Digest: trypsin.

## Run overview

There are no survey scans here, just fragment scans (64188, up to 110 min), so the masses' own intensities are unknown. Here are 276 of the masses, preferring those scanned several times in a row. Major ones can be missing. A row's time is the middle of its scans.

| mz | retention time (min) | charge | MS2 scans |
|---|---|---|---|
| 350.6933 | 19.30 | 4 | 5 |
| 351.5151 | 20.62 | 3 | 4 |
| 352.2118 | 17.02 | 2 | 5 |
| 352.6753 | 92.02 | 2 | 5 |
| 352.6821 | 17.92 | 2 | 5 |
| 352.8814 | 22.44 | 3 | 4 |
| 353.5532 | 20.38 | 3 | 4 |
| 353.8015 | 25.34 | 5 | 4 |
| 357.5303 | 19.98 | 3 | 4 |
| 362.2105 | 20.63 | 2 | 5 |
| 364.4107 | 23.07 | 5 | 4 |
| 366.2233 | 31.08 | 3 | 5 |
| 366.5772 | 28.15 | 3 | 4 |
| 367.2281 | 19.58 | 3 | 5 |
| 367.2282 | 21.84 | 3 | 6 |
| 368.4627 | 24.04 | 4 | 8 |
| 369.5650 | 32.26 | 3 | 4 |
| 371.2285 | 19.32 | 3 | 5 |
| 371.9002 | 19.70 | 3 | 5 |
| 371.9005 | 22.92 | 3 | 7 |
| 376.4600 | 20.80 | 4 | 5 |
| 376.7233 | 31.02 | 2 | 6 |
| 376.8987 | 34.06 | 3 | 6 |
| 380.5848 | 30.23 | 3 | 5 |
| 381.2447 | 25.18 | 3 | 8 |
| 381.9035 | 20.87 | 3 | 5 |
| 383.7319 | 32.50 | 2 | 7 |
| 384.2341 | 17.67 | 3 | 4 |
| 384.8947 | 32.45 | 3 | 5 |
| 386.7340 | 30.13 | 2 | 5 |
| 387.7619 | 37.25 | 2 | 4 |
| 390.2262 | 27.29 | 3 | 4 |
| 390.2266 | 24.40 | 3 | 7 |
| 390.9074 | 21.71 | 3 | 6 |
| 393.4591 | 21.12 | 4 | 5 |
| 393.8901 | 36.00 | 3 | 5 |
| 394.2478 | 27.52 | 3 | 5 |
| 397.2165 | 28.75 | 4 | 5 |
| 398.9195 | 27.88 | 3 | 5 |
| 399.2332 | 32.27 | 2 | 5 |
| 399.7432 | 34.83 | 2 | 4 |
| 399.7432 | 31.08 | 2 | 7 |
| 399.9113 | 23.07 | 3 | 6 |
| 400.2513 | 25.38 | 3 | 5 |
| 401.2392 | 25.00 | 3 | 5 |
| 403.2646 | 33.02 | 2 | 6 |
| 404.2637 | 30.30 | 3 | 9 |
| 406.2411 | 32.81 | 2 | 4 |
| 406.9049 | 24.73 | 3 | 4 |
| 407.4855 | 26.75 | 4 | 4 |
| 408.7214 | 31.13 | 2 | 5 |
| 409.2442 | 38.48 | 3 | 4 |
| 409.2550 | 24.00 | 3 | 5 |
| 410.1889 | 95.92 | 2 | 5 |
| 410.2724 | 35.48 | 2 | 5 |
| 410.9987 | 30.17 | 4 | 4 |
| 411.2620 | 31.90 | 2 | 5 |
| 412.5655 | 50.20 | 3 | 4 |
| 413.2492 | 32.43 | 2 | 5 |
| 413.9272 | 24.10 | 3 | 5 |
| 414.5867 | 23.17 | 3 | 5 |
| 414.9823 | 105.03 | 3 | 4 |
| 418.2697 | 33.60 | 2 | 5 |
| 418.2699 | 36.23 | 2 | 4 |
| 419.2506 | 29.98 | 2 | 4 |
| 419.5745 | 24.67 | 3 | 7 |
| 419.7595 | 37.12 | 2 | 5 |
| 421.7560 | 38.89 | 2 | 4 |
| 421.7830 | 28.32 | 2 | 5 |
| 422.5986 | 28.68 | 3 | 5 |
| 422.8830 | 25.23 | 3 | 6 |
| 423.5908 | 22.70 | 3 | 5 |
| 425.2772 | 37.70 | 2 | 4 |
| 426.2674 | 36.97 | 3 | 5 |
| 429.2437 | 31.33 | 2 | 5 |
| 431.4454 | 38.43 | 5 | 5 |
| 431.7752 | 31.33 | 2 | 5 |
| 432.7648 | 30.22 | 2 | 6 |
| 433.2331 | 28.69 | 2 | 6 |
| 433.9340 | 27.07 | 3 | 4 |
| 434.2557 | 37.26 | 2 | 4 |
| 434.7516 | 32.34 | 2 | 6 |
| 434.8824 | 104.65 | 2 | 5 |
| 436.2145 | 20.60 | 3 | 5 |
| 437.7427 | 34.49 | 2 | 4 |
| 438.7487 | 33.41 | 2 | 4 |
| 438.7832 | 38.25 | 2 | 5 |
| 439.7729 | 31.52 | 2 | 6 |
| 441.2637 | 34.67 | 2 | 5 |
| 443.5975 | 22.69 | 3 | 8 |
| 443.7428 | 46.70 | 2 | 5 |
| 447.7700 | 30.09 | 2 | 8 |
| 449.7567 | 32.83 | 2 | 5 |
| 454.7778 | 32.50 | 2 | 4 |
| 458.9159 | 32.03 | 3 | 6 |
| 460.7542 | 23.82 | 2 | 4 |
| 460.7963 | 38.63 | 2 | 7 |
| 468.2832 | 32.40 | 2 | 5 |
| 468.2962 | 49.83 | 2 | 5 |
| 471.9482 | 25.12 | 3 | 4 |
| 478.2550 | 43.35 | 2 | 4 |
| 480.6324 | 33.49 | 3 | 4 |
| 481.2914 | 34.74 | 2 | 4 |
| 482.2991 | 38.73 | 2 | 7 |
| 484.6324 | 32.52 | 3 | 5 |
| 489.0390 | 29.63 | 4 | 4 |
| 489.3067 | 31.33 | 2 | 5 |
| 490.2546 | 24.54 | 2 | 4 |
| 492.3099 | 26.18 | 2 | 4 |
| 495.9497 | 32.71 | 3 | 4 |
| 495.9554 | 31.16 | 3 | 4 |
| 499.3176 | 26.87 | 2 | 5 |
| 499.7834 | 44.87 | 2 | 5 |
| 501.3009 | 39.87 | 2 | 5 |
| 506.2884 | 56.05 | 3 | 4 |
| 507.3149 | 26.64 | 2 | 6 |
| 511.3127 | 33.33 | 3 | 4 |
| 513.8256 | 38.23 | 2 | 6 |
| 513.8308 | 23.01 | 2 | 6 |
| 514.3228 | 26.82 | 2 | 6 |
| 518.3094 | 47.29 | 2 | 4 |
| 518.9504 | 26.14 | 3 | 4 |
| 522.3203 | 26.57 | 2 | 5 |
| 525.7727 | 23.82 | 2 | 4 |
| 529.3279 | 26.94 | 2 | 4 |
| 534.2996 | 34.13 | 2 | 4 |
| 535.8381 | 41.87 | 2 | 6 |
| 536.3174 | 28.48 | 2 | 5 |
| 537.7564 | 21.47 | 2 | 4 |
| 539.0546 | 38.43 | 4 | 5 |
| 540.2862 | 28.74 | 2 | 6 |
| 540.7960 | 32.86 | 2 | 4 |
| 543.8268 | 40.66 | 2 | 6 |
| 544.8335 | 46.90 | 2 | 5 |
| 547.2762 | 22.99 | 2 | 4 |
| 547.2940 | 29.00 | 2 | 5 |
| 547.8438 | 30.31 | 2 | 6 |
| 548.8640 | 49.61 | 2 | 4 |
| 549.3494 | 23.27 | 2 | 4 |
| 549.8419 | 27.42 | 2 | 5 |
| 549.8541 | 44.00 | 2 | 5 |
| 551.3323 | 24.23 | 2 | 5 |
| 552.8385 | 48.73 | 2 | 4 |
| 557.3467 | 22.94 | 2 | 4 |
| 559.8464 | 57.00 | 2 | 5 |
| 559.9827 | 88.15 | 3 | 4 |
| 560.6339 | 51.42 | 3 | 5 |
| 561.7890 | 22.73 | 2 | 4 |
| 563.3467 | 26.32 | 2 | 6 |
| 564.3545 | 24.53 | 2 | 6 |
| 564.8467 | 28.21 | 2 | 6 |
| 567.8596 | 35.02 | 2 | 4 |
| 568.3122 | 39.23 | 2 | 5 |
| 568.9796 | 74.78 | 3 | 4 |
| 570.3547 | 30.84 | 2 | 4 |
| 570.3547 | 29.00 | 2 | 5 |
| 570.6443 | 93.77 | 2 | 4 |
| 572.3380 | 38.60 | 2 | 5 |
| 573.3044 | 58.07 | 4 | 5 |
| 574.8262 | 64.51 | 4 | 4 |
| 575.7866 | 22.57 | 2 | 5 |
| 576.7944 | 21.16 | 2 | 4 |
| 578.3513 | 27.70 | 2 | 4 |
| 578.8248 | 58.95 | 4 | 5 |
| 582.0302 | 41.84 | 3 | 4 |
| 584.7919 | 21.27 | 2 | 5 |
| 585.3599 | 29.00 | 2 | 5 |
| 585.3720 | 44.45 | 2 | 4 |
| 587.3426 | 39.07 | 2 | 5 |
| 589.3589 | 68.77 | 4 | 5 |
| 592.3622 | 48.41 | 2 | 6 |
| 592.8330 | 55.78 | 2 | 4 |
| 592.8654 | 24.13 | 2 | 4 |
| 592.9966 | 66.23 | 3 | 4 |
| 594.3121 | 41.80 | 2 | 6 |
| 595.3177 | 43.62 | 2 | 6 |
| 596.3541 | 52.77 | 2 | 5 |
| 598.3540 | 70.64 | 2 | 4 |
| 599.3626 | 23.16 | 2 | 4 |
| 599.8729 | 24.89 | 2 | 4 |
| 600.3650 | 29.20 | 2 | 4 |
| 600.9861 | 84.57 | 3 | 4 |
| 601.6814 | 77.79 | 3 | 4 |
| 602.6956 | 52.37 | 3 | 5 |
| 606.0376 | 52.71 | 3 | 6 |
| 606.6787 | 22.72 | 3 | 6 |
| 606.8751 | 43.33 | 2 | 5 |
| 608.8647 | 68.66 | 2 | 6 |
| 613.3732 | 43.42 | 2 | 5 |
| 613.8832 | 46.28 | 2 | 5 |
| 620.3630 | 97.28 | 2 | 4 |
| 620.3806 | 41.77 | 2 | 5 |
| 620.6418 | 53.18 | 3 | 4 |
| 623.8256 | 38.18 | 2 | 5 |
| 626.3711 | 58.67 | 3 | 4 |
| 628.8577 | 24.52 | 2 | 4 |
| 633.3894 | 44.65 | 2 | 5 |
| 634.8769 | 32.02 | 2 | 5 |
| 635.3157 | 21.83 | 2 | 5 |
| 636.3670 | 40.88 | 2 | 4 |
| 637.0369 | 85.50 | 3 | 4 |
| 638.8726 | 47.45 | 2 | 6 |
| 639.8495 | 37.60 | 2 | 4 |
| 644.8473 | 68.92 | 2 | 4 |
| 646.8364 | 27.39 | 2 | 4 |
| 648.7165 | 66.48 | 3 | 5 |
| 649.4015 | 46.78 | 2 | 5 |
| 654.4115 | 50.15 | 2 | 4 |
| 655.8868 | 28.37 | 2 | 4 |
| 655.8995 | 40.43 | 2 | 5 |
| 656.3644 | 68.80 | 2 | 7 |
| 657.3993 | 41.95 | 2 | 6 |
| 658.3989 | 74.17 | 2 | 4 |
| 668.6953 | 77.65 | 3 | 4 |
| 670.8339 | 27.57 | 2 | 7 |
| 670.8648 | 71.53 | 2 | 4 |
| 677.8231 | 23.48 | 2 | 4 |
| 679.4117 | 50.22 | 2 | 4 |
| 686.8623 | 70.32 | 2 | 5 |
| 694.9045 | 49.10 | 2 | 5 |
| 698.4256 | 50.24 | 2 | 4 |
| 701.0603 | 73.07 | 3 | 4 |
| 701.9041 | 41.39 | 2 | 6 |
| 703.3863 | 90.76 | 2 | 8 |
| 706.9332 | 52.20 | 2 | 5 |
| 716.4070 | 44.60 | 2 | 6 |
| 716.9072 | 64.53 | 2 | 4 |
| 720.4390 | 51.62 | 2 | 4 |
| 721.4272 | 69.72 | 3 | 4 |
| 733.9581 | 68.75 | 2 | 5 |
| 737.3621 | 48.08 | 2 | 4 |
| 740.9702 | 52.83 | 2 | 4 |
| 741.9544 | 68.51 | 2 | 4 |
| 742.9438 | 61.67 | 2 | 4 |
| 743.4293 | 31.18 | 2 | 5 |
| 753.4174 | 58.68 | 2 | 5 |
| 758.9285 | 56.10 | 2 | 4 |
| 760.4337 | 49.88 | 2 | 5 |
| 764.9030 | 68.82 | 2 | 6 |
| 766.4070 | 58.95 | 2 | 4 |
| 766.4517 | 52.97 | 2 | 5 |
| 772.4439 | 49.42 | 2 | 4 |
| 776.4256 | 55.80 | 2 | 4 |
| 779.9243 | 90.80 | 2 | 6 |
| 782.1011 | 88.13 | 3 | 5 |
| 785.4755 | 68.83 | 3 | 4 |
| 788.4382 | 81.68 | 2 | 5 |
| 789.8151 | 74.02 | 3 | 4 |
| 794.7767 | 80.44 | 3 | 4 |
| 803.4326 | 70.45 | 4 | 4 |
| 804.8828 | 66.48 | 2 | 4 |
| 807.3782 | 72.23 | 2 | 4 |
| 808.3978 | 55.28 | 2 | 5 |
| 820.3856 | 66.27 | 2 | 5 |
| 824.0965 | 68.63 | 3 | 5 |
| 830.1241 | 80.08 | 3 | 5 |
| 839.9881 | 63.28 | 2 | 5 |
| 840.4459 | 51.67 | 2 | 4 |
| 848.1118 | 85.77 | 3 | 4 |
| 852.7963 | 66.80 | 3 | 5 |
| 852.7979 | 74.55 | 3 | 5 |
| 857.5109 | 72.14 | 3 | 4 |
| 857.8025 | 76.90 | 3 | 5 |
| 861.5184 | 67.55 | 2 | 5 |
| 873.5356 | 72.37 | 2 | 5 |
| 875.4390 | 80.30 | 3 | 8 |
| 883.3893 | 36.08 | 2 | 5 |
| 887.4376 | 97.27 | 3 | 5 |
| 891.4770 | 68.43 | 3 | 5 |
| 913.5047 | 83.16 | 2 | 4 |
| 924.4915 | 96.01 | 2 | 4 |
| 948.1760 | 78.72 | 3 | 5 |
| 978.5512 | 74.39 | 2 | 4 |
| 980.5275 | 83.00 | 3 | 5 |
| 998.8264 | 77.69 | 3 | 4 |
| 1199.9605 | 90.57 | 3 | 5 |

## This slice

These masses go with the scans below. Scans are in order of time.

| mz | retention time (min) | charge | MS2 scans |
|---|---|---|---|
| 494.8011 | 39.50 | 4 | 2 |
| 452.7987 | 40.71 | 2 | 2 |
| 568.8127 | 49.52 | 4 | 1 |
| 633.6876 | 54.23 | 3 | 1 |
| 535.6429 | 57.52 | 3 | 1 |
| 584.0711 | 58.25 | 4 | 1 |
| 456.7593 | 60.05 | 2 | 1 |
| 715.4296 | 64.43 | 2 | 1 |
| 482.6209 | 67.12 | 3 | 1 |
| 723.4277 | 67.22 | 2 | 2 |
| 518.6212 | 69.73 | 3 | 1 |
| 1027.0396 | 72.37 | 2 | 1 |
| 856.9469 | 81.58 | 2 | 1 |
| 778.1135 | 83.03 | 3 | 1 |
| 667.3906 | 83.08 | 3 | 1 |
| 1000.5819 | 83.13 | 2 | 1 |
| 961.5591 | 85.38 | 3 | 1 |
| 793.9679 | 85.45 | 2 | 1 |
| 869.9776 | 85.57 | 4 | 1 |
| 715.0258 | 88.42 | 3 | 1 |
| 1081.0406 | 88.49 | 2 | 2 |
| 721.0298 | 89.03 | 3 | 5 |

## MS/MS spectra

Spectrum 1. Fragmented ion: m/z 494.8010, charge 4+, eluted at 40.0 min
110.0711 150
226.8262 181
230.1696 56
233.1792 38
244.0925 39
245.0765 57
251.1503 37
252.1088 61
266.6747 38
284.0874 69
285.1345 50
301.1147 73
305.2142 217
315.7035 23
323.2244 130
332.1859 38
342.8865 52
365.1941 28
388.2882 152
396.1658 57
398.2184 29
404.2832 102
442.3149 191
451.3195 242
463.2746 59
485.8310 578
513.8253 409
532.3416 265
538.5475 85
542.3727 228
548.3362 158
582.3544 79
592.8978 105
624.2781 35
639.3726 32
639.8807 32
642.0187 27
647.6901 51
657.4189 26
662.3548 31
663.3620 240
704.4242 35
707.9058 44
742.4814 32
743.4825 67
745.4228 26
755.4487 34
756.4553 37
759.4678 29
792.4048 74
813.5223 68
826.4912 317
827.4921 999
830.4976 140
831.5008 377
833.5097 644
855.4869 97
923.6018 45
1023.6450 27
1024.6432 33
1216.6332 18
Fragment assignments: y3 2+ 485.8310, y1 451.3195, b3 663.3620, y4 2+ 542.3727, intact tag 305.2142, y2 2+ 442.3149, b2 548.3362, y5 2+ 592.8978, b4 792.4048, b3 2+ 332.1859, y6 2+ 657.4189
Assignment: K(tmtpro)DDETLSK(tmtpro)K(tmtpro)
P(correct): 98%
Also possible: -

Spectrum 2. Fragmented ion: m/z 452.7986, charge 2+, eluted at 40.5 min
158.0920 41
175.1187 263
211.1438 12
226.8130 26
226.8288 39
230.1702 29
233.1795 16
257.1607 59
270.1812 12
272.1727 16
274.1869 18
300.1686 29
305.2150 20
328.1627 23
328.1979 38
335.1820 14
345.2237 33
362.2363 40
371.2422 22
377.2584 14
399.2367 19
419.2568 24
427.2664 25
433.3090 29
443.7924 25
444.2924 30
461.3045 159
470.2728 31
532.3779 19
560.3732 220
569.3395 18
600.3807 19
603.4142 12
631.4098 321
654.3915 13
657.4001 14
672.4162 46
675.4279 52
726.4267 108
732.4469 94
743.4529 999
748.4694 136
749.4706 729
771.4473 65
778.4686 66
Fragment assignments: no assignments
Assignment: no reliable match

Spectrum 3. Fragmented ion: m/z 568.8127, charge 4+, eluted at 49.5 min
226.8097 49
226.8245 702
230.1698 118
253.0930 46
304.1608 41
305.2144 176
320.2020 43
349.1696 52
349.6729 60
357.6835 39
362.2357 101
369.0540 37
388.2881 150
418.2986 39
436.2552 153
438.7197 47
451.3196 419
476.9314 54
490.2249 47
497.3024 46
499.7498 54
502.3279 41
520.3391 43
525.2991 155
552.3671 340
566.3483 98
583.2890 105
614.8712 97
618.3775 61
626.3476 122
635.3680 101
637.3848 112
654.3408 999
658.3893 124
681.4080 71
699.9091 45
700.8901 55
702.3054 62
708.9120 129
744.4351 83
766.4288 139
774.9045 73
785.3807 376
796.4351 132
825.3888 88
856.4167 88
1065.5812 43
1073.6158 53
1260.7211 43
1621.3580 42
Fragment assignments: b3 654.3408, y1 451.3196, b4 785.3807, y2 552.3671, intact tag 305.2144, b2 525.2991, y4 796.4351, y7 2+ 708.9120, y6 2+ 658.3893, a3 626.3476, internal-SK(tmtpro)D 635.3680, b1 362.2357, y5 2+ 614.8712, b5 856.4167, y8 2+ 744.4351, y3 681.4080, a2 497.3024, y7-H2O 2+ 699.9091, internal-SK(tmtpro) 520.3391, internal-SK(tmtpro)-H2O 502.3279
Assignment: (tmtpro)-GYEMATSK(tmtpro)DETK(tmtpro)
P(correct): 99%
Also possible: -

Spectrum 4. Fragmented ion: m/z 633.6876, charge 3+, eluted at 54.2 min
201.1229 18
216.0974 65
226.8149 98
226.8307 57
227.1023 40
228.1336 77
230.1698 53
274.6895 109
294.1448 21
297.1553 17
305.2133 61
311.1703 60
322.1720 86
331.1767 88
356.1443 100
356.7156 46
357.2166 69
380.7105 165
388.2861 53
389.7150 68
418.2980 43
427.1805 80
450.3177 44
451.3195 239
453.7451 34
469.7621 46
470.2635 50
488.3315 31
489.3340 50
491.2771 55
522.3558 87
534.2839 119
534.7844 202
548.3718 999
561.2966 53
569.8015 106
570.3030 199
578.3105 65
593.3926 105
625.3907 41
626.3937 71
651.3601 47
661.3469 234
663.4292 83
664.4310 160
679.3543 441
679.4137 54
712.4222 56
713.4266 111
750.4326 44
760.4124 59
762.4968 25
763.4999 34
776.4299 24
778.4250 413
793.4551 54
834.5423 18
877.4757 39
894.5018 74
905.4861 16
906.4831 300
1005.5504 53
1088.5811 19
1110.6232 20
Fragment assignments: y2 548.3718, b4 679.3543, b5 778.4250, b6 906.4831, y1 451.3195, b4-H2O 661.3469, y2 2+ 274.6895, internal-VQ 228.1336, y5 894.5018, internal-TN 216.0974, b3 578.3105, intact tag 305.2133, b5-H2O 760.4124, b2 491.2771, y3 679.4137, y4 793.4551, b7 1005.5504, y10 3+ 470.2635, a4 651.3601, a5 750.4326, y5-NH3 877.4757, y4-NH3 776.4299, b8-H2O 1088.5811, internal-TV 201.1229
Assignment: (tmtpro)-GESTVQVTNMPK(tmtpro)
P(correct): 99%
Also possible: -

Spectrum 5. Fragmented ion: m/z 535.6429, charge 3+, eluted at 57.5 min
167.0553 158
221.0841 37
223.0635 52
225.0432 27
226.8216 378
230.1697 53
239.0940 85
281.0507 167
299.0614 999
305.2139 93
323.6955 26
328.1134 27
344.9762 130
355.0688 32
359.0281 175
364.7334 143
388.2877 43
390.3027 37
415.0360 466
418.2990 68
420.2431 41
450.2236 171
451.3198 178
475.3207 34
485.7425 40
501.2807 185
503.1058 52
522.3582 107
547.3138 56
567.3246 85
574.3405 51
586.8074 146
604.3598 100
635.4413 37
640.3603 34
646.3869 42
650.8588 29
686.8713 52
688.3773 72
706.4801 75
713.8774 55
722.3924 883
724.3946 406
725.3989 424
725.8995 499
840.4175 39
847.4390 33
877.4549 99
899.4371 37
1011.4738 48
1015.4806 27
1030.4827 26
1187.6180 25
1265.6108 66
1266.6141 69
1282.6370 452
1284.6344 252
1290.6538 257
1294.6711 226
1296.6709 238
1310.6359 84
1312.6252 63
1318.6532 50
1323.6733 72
Fragment assignments: y7 2+ 501.2807, y1 451.3198, y2 522.3582, b3 604.3598, intact tag 305.2139, y4 706.4801, b1 418.2990, b6 899.4371, a1 390.3027, y3 635.4413, b2 475.3207, y9 1187.6180
Assignment: (tmtpro)-LGETGDAIAK(tmtpro) plus a sodium ion in place of a proton (+21.982 Da), site not determined
P(correct): 40%
Also possible: -

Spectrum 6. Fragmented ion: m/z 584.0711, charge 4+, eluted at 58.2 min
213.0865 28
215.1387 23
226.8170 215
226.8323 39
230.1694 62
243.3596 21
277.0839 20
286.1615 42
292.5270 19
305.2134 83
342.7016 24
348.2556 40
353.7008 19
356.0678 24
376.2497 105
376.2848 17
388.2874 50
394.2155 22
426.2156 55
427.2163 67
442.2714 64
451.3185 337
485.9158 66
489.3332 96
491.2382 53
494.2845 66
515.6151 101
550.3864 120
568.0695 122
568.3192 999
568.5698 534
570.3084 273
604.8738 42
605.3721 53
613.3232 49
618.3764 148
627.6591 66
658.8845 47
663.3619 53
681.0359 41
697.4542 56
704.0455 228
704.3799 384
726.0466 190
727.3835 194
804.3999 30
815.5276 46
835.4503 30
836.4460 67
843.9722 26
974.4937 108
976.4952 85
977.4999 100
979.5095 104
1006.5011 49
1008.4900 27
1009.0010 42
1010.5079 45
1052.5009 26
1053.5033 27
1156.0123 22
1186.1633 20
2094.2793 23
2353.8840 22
Fragment assignments: no assignments
Assignment: unknown

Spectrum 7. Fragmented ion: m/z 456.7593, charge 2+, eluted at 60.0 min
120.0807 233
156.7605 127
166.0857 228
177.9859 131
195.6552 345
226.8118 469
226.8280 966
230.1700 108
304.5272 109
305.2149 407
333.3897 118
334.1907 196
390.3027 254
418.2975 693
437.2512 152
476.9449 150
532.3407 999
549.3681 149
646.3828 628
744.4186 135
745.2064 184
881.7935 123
Fragment assignments: no assignments
Assignment: not identified

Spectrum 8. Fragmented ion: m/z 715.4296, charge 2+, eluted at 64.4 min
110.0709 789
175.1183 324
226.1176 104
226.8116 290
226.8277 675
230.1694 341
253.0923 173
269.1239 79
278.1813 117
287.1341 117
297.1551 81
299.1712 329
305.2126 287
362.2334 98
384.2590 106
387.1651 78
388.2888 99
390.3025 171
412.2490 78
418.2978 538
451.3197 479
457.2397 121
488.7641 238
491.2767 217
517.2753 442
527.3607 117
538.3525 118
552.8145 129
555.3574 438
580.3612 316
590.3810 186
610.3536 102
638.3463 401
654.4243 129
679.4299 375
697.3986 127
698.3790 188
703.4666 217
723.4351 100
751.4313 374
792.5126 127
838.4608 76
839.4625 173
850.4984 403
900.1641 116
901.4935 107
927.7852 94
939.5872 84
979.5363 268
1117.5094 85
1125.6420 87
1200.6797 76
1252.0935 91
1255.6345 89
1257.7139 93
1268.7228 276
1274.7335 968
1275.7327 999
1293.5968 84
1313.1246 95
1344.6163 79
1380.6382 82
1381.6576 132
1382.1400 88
Fragment assignments: y1 451.3197, b5 850.4984, b3 638.3463, y3 679.4299, b4 751.4313, y2 580.3612, intact tag 305.2126, b6 979.5363, b2 491.2767, y4 792.5126, a3 610.3536, a4 723.4351, b1 362.2334, y5 939.5872
Assignment: (tmtpro)-GEFIVEK(tmtpro)
P(correct): 99%
Also possible: -

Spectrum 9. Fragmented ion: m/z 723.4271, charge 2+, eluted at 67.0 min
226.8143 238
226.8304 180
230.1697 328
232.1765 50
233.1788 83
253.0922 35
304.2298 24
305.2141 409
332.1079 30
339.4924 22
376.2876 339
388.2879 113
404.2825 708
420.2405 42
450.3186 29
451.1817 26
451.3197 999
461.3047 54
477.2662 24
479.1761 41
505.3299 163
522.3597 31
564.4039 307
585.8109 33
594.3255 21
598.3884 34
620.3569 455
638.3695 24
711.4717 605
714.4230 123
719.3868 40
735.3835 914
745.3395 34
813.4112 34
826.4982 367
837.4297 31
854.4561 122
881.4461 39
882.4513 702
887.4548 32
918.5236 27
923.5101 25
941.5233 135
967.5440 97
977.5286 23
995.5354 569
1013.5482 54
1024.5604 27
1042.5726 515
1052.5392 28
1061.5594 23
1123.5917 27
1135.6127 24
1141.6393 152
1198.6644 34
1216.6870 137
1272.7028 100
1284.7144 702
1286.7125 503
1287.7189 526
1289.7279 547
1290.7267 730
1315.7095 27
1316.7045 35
Fragment assignments: y1 451.3197, b4 735.3835, b1 404.2825, b5 882.4513, y3 711.4717, b6 995.5354, y6 1042.5726, b3 620.3569, intact tag 305.2141, y4 826.4982, a1 376.2876, y2 564.4039, b2 505.3299, y5 941.5233, parent-H2O 2+ 714.4230, a5 854.4561, a6 967.5440, internal-TDDF 479.1761, internal-TDD 332.1079, y6-H2O 1024.5604, y5-H2O 923.5101, b6-H2O 977.5286
Assignment: (tmtpro)-VTDDFIK(tmtpro)
P(correct): 99%
Also possible: -

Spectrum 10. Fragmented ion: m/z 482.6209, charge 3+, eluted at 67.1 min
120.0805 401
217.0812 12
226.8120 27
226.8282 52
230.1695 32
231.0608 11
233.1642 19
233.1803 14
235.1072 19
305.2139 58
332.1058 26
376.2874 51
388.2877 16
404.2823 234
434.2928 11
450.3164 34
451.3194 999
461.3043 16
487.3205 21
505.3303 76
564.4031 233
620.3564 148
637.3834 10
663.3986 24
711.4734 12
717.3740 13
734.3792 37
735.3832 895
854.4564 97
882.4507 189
The same neutral mass as scan 9, at another charge and at about the same time. The peaks in common include scan 9's b1, b2, b3, b4, b5, y1, y2 and y3.
Fragment assignments: y1 451.3194, b4 735.3832, Imm-F 120.0805, b1 404.2823, y2 564.4031, b5 882.4507, b3 620.3564, a5 854.4564, b2 505.3303, intact tag 305.2139, a1 376.2874, internal-TDD 332.1058, b2-H2O 487.3205, b4-H2O 717.3740, y3 711.4734, internal-TD 217.0812, y1-NH3 434.2928, internal-DD 231.0608
Assignment: (tmtpro)-VTDDFIK(tmtpro)
P(correct): 99%
Also possible: -

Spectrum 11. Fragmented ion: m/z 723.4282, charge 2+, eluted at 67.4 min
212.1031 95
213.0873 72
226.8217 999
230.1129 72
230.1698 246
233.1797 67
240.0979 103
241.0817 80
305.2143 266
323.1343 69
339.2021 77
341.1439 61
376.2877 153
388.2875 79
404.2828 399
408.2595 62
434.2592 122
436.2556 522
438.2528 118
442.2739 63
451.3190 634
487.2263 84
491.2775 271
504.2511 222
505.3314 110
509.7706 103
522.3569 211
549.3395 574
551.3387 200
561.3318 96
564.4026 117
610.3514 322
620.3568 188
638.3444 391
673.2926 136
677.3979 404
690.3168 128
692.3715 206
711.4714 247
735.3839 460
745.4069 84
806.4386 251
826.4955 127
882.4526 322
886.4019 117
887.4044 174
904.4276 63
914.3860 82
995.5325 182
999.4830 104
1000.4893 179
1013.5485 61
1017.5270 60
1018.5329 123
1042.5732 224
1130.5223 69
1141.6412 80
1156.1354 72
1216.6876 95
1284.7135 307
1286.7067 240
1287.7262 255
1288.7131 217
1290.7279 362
The same neutral mass as scan 10, in a different charge state and at about the same time. The peaks in common include that scan's b1, b2, b3, b4, b5, y1, y2 and y3.
Fragment assignments: y1 451.3190, b4 735.3839, b1 404.2828, b5 882.4526, intact tag 305.2143, y3 711.4714, y6 1042.5732, b3 620.3568, b6 995.5325, a1 376.2877, y4 826.4955, y2 564.4026, b2 505.3314
Assignment: (tmtpro)-VTDDFIK(tmtpro)
P(correct): 99%
Also possible: -

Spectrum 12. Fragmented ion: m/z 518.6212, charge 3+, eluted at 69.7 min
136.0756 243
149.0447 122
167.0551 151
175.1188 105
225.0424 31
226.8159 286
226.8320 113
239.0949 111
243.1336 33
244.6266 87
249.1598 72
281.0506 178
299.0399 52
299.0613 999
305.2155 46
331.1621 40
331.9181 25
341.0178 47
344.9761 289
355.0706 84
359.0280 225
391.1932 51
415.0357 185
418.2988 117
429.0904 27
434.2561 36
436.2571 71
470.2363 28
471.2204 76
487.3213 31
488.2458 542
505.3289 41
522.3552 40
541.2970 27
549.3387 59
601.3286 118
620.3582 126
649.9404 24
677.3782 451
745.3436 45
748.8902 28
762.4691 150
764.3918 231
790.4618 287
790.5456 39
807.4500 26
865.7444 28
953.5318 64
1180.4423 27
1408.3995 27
Fragment assignments: y4 488.2458, b4 677.3782, b5 790.4618, Imm-Y 136.0756, y6 764.3918, a5 762.4691, b3 620.3582, y5 601.3286, b1 418.2988, y1 175.1188, y4 2+ 244.6266, y4-NH3 471.2204, b6 953.5318, y3 391.1932, intact tag 305.2155, b2 505.3289, b2-H2O 487.3213, y4-H2O 470.2363
Assignment: (tmtpro)-LSDGIYLPTDR
P(correct): 99%
Also possible: -

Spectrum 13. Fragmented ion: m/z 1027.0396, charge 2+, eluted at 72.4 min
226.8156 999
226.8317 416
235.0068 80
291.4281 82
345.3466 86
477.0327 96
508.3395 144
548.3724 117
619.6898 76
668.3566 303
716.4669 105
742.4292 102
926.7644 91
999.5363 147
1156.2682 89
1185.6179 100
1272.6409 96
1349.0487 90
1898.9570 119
Fragment assignments: b3 668.3566, y7 999.5363, y2 508.3395, y4 742.4292, y9 1185.6179, y10 1272.6409
Assignment: (tmtpro)-TFDISADGAEFSGK(tmtpro)
P(correct): 90%
Also possible: -

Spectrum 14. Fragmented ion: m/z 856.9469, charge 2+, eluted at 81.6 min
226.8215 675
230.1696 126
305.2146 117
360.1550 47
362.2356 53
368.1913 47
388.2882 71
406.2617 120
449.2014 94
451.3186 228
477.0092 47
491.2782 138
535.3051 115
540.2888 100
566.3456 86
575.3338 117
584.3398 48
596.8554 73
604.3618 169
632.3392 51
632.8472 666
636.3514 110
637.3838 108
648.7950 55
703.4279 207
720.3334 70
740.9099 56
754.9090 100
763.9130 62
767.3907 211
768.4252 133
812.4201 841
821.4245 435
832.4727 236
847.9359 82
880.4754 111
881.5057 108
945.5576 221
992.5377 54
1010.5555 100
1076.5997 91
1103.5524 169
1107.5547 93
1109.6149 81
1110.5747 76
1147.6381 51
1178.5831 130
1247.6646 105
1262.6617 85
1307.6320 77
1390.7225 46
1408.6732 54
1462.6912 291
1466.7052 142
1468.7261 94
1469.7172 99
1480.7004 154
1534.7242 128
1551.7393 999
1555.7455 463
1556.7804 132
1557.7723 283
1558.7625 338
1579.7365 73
Fragment assignments: b11 2+ 812.4201, b8 2+ 632.8472, b4 767.3907, y10 1178.5831, b1 406.2617, intact tag 305.2146, b7 2+ 575.3338, b2 535.3051, b5 880.4754, b3 636.3514, b8-NH3 1247.6646, b10 2+ 754.9090, y4 449.2014, parent-H2O 2+ 847.9359, y11 1307.6320, y6 720.3334, internal-DPF 360.1550
Assignment: (tmtpro)-TETMILRDPFDA
P(correct): 99%
Also possible: -
Apparently also in the isolation window: (tmtpro)-GELVELMADK(tmtpro) (2+, m/z 856.99): y1 451.3186, b2 491.2782, y2 566.3456, b3 604.3618, y3 637.3838, b4 703.4279, y4 768.4252, b5 832.4727, y5 881.5057, b6 945.5576, y6 1010.5555, b7 1076.5997, y7 1109.6149, b8 1147.6381, b9 1262.6617

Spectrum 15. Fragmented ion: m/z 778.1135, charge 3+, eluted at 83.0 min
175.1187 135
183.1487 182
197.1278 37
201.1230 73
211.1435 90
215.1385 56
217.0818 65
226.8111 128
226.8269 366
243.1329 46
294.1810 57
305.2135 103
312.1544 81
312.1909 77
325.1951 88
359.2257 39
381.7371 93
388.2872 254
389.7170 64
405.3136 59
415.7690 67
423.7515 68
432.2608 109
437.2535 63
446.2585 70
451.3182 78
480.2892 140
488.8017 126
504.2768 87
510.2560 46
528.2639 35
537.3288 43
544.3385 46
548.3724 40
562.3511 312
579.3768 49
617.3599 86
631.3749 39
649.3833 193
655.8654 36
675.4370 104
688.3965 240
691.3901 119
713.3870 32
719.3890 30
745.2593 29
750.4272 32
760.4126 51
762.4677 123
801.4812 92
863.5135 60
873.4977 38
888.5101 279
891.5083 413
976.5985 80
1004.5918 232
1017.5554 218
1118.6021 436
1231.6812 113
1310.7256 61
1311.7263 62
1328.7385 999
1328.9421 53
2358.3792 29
Fragment assignments: y12 1328.7385, y10 1118.6021, b5 891.5083, internal-EK(tmtpro) 562.3511, y8 888.5101, y6 688.3965, b6 1004.5918, y9 1017.5554, b9-H2O 2+ 649.3833, internal-LP-CO 183.1487, y1 175.1187, b4 762.4677, internal-EK(tmtpro)E 691.3901, y11 1231.6812, internal-K(tmtpro)EL 675.4370, intact tag 305.2135, b4 2+ 381.7371, y7 801.4812, internal-LP 211.1435, y4 504.2768, y5 617.3599, b3-H2O 312.1544, a6 976.5985, internal-PLT 312.1909, b2 201.1230, b5 2+ 446.2585, internal-SE 217.0818, b5-H2O 2+ 437.2535, y12-H2O 13C 1311.7263, y12-H2O 1310.7256, a5 863.5135, internal-PLT-H2O 294.1810, internal-LT 215.1385, internal-EK(tmtpro)-H2O 544.3385, internal-EL 243.1329, b5-H2O 873.4977, internal-LT-H2O 197.1278, y12-H2O 2+ 655.8654, internal-PLTES 528.2639
Assignment: LSEK(tmtpro)ELPLTESLALTIDR
P(correct): 99%
Also possible: -

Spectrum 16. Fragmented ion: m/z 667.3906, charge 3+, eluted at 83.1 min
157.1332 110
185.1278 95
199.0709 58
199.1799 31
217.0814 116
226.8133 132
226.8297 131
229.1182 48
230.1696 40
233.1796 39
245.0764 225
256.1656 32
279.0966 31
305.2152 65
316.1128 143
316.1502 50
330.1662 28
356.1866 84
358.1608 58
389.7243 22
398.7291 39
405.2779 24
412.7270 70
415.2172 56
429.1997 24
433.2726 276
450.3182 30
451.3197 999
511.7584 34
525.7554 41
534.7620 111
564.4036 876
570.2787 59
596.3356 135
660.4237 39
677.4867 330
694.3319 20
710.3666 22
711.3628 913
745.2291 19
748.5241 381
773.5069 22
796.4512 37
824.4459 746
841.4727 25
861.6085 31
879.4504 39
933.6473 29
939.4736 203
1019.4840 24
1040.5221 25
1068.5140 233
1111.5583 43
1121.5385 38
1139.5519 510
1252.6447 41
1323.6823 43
Fragment assignments: y1 451.3197, b3 711.3628, y2 564.4036, b4 824.4459, b7 1139.5519, y4 748.5241, y3 677.4867, b1 433.2726, b6 1068.5140, internal-N(deam)E 245.0764, b5 939.4736, internal-N(deam)EA 316.1128, b2 596.3356, internal-N(deam)E-CO 217.0814, internal-AI-CO 157.1332, internal-AI 185.1278, intact tag 305.2152, internal-IN(deam)E 358.1608, internal-DI 229.1182, b9 1323.6823, a7 1111.5583, b8 1252.6447, b7-H2O 1121.5385, a4 796.4512, internal-AIA 256.1656, y5 861.6085, internal-YD 279.0966, a6 1040.5221, internal-IN(deam)EA 429.1997, a1 405.2779, b3-NH3 694.3319
Assignment: (tmtpro)-QYDIN(deam)EAIALLK(tmtpro)
P(correct): 99%
Also possible: -

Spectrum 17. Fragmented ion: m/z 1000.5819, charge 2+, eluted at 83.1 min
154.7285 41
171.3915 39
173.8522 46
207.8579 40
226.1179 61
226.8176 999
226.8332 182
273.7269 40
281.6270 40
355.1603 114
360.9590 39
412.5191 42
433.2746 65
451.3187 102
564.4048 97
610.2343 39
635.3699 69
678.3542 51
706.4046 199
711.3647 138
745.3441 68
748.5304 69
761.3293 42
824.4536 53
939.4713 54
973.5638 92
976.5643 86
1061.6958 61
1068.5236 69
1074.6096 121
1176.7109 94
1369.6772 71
Same neutral mass as scan 16, in a different charge state and at about the same time. Shared peaks include that scan's b1, b3, b4, b5, b6, y1, y2 and y4.
Fragment assignments: b3 711.3647, y1 451.3187, y2 564.4048, y8 1176.7109, y4 748.5304, b6 1068.5236, b1 433.2746, y7 1061.6958, b5 939.4713, b4 824.4536
Assignment: (tmtpro)-QYDIN(deam)EAIALLK(tmtpro)
P(correct): 99%
Also possible: -

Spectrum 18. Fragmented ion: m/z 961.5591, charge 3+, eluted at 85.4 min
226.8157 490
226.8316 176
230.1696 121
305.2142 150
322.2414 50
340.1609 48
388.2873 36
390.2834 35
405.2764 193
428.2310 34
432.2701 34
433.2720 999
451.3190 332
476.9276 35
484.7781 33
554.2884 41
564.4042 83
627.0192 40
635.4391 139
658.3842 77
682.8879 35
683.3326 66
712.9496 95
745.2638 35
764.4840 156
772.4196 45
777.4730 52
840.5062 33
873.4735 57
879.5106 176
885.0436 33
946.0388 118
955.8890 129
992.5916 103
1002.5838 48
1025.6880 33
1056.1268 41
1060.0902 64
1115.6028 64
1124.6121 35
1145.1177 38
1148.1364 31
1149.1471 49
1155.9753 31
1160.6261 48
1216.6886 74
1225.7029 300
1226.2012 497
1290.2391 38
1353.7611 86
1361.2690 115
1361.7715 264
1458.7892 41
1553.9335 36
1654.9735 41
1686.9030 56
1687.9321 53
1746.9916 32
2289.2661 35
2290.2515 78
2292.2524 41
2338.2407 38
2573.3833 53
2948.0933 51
Fragment assignments: b1 433.2720, y17 2+ 13C 1226.2012, y1 451.3190, y17 2+ 1225.7029, a1 405.2764, y5 879.5106, y4 764.4840, intact tag 305.2142, y3 635.4391, parent-NH3 3+ 955.8890, b12 2+ 946.0388, y6 992.5916, y7 2+ 712.9496, y2 564.4042, b4 658.3842, b17 2+ 1216.6886, b8 1115.6028, b14 2+ 1060.0902, b6 873.4735, y8 2+ 777.4730, internal-PGAN 340.1609, b13 2+ 1002.5838, b5 772.4196, b11 1458.7892, internal-PGANTL 554.2884, y13 2+ 1056.1268, y9 1654.9735, y8 1553.9335, b15 2+ 1124.6121
Assignment: (tmtpro)-QPGANTLELTEK(tmtpro)IDEALK(tmtpro)
P(correct): 99%
Also possible: -

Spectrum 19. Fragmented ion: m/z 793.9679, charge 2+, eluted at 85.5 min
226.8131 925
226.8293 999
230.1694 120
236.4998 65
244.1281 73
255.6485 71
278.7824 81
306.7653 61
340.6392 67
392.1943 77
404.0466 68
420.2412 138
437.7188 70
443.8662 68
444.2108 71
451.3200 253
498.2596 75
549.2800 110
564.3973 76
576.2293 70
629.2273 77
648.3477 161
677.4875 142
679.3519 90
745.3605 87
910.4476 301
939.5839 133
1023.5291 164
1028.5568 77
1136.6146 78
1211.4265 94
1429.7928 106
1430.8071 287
Fragment assignments: b5 910.4476, y1 451.3200, b6 1023.5291, b3 648.3477, y3 677.4875, b1 420.2412, y5 939.5839, b2 549.2800, b7 1136.6146
Assignment: (tmtpro)-DEVFDLLK(tmtpro)
P(correct): 99%
Also possible: -

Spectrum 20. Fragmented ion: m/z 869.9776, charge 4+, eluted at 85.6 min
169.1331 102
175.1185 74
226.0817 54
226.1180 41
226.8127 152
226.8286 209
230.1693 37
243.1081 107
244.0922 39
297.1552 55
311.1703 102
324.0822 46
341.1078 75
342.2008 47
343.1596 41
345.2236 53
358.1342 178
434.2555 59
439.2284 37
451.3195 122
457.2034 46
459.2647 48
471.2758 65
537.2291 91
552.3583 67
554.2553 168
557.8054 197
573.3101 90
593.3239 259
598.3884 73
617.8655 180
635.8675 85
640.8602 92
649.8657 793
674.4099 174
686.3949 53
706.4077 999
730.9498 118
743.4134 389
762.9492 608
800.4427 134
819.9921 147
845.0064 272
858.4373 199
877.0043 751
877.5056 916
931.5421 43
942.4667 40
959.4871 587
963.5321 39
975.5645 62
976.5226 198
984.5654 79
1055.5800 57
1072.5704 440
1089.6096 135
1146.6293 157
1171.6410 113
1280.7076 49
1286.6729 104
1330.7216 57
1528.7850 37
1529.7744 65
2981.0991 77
Fragment assignments: b7 2+ 706.4077, b10 2+ 13C 877.5056, b6 2+ 649.8657, b10 2+ 877.0043, b8 2+ 762.9492, y9 959.4871, y10 1072.5704, y7 743.4134, b5 2+ 593.3239, y8 858.4373, b4 2+ 557.8054, internal-NQD 358.1342, internal-PVNQD 554.2553, y21 2+ 1146.6293, y11 1171.6410, internal-NQ 243.1081, y12 1286.6729, internal-PVN 311.1703, b6-H2O 2+ 640.8602, y5 573.3101, y1 175.1185, y3 345.2236, y6 686.3949, b6-H2O 1280.7076, y4 459.2647, internal-ILD 342.2008, internal-VNQD 457.2034, internal-QDV 343.1596, y9-NH3 942.4667, internal-QD 244.0922, internal-PVNQ 439.2284
Assignment: (tmtpro)-M(ox)K(tmtpro)DDAIIILDPVNQDVITDGLNNGIR
P(correct): 99%
Also possible: -
Apparently also in the isolation window: (tmtpro)-GEVSALDLGPSPQALASDFK(tmtpro) (3+, m/z 870.81): y1 451.3195, y2 598.3884, y4 800.4427, b7 976.5226, y6 984.5654, b8 1089.6096, b11 1330.7216

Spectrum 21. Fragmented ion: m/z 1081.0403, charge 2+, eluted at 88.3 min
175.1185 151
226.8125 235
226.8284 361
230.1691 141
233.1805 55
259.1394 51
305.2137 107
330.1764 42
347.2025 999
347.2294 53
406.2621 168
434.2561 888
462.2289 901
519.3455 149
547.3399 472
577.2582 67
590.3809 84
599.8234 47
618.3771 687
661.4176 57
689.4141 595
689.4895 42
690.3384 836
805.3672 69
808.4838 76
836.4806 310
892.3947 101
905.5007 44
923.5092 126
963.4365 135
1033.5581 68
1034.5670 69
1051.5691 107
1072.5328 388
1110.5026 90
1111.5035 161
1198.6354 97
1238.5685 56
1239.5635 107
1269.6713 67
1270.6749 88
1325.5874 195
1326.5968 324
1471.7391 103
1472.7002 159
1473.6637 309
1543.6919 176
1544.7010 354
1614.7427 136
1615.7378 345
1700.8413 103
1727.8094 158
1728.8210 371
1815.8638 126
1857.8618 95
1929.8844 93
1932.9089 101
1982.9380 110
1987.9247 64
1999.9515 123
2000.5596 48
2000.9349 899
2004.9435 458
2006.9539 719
Fragment assignments: y3 347.2025, y4 462.2289, b1 434.2561, y6 690.3384, b3 618.3771, b4 689.4141, b2 547.3399, parent-NH3 2+ 1072.5328, b5 836.4806, y12 1325.5874, y14 1543.6919, a1 406.2621, y16 1727.8094, y1 175.1185, a2 519.3455, y15 1614.7427, y9 963.4365, b6 923.5092, b7 1051.5691, intact tag 305.2137, b11 1471.7391, y8 892.3947, b8 1198.6354, y10 1110.5026, b9 13C 1270.6749, a3 590.3809, a5 808.4838, b7-H2O 13C 1034.5670, y7 805.3672, b7-H2O 1033.5581, b9 1269.6713, y5 577.2582, a4 661.4176, y11 1238.5685, y2-NH3 259.1394, b6-H2O 905.5007, y3-NH3 330.1764
Assignment: (tmtpro)-ELAAFSQFASDLDDATR
P(correct): 99%
Also possible: -

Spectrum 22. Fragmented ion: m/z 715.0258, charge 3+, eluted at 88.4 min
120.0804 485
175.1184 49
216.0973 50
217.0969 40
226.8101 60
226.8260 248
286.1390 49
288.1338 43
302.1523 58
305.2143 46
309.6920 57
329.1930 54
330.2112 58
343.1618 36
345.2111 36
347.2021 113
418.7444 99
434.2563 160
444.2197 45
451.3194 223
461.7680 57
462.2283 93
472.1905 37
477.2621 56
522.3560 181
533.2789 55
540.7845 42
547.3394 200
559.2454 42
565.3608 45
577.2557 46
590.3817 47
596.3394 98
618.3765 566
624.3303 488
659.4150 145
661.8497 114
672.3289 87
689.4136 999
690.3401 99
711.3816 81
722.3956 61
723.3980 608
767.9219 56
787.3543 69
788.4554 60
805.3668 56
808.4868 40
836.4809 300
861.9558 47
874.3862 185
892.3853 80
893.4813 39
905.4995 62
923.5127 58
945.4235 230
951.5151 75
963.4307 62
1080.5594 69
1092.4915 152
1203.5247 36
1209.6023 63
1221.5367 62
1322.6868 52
Fragment assignments: no assignments
Assignment: unidentified

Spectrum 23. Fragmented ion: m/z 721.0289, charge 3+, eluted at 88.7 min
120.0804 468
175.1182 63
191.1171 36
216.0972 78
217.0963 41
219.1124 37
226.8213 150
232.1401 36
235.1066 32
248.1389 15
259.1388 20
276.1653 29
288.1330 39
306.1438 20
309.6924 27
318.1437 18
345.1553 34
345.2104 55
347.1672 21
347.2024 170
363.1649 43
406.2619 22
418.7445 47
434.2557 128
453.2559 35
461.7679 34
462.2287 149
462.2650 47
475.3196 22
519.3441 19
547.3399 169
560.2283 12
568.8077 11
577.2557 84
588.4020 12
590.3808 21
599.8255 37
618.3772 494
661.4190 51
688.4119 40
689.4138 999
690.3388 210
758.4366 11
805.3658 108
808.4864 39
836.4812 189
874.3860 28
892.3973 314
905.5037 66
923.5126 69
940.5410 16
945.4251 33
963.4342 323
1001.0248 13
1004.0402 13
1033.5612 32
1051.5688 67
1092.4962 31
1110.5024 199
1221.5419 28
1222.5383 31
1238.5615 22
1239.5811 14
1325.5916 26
The same neutral mass as scan 21, in a different charge state and at about the same time. Recurring here: that scan's y5, y6, y7, y8, y9, y10, y11 and y12.
Fragment assignments: b4 689.4138, b3 618.3772, Imm-F 120.0804, y9 963.4342, y8 892.3973, y6 690.3388, y10 1110.5024, b5 836.4812, y3 347.2024, b2 547.3399, y4 462.2287, b1 434.2557, y7 805.3658, y5 577.2557, internal-SQ 216.0972, b6 923.5126, b7 1051.5688, b6-H2O 905.5037, y1 175.1182, a4 661.4190, internal-FSQ 363.1649, internal-FS-H2O 217.0963, internal-AFS-H2O 288.1330, a5 808.4864, internal-AF 219.1124, internal-AF-CO 191.1171, internal-FSQ-H2O 345.1553, y9-H2O 945.4251, b7-H2O 1033.5612, internal-FS 235.1066, y10-H2O 1092.4962, y11-NH3 13C 1222.5383, y2 276.1653, y11-NH3 1221.5419, y8-H2O 874.3860, y12 1325.5916, a1 406.2619, y11 1238.5615, internal-QFA 347.1672, a3 590.3808, internal-AFS 306.1438, y2-NH3 259.1388, a2 519.3441, y5-NH3 560.2283
Assignment: (tmtpro)-ELAAFSQFASDLDDATR
P(correct): 99%
Also possible: -

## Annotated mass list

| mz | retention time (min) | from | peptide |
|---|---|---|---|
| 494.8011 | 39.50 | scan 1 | K(tmtpro)DDETLSK(tmtpro)K(tmtpro) |
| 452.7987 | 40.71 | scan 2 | not assigned |
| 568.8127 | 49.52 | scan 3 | (tmtpro)-GYEMATSK(tmtpro)DETK(tmtpro) |
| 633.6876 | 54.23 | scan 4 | (tmtpro)-GESTVQVTNMPK(tmtpro) |
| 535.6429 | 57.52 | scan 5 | (tmtpro)-LGETGDAIAK(tmtpro) with a sodium ion in place of a proton (+21.982 Da) (unlocalised) (only a guess) |
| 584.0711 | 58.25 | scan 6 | not assigned |
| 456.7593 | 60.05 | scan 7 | not assigned |
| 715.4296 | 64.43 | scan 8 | (tmtpro)-GEFIVEK(tmtpro) |
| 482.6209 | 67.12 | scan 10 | (tmtpro)-VTDDFIK(tmtpro) |
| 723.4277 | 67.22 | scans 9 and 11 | (tmtpro)-VTDDFIK(tmtpro) |
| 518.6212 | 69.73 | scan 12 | (tmtpro)-LSDGIYLPTDR |
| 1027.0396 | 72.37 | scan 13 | (tmtpro)-TFDISADGAEFSGK(tmtpro) |
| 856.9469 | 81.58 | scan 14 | (tmtpro)-TETMILRDPFDA |
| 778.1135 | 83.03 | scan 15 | LSEK(tmtpro)ELPLTESLALTIDR |
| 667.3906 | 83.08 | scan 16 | (tmtpro)-QYDIN(deam)EAIALLK(tmtpro) |
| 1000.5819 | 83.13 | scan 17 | (tmtpro)-QYDIN(deam)EAIALLK(tmtpro) |
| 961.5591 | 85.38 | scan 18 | (tmtpro)-QPGANTLELTEK(tmtpro)IDEALK(tmtpro) |
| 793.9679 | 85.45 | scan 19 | (tmtpro)-DEVFDLLK(tmtpro) |
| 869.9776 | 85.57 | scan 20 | (tmtpro)-M(ox)K(tmtpro)DDAIIILDPVNQDVITDGLNNGIR |
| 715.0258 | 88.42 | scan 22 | not assigned |
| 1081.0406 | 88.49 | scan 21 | (tmtpro)-ELAAFSQFASDLDDATR |
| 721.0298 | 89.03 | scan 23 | (tmtpro)-ELAAFSQFASDLDDATR |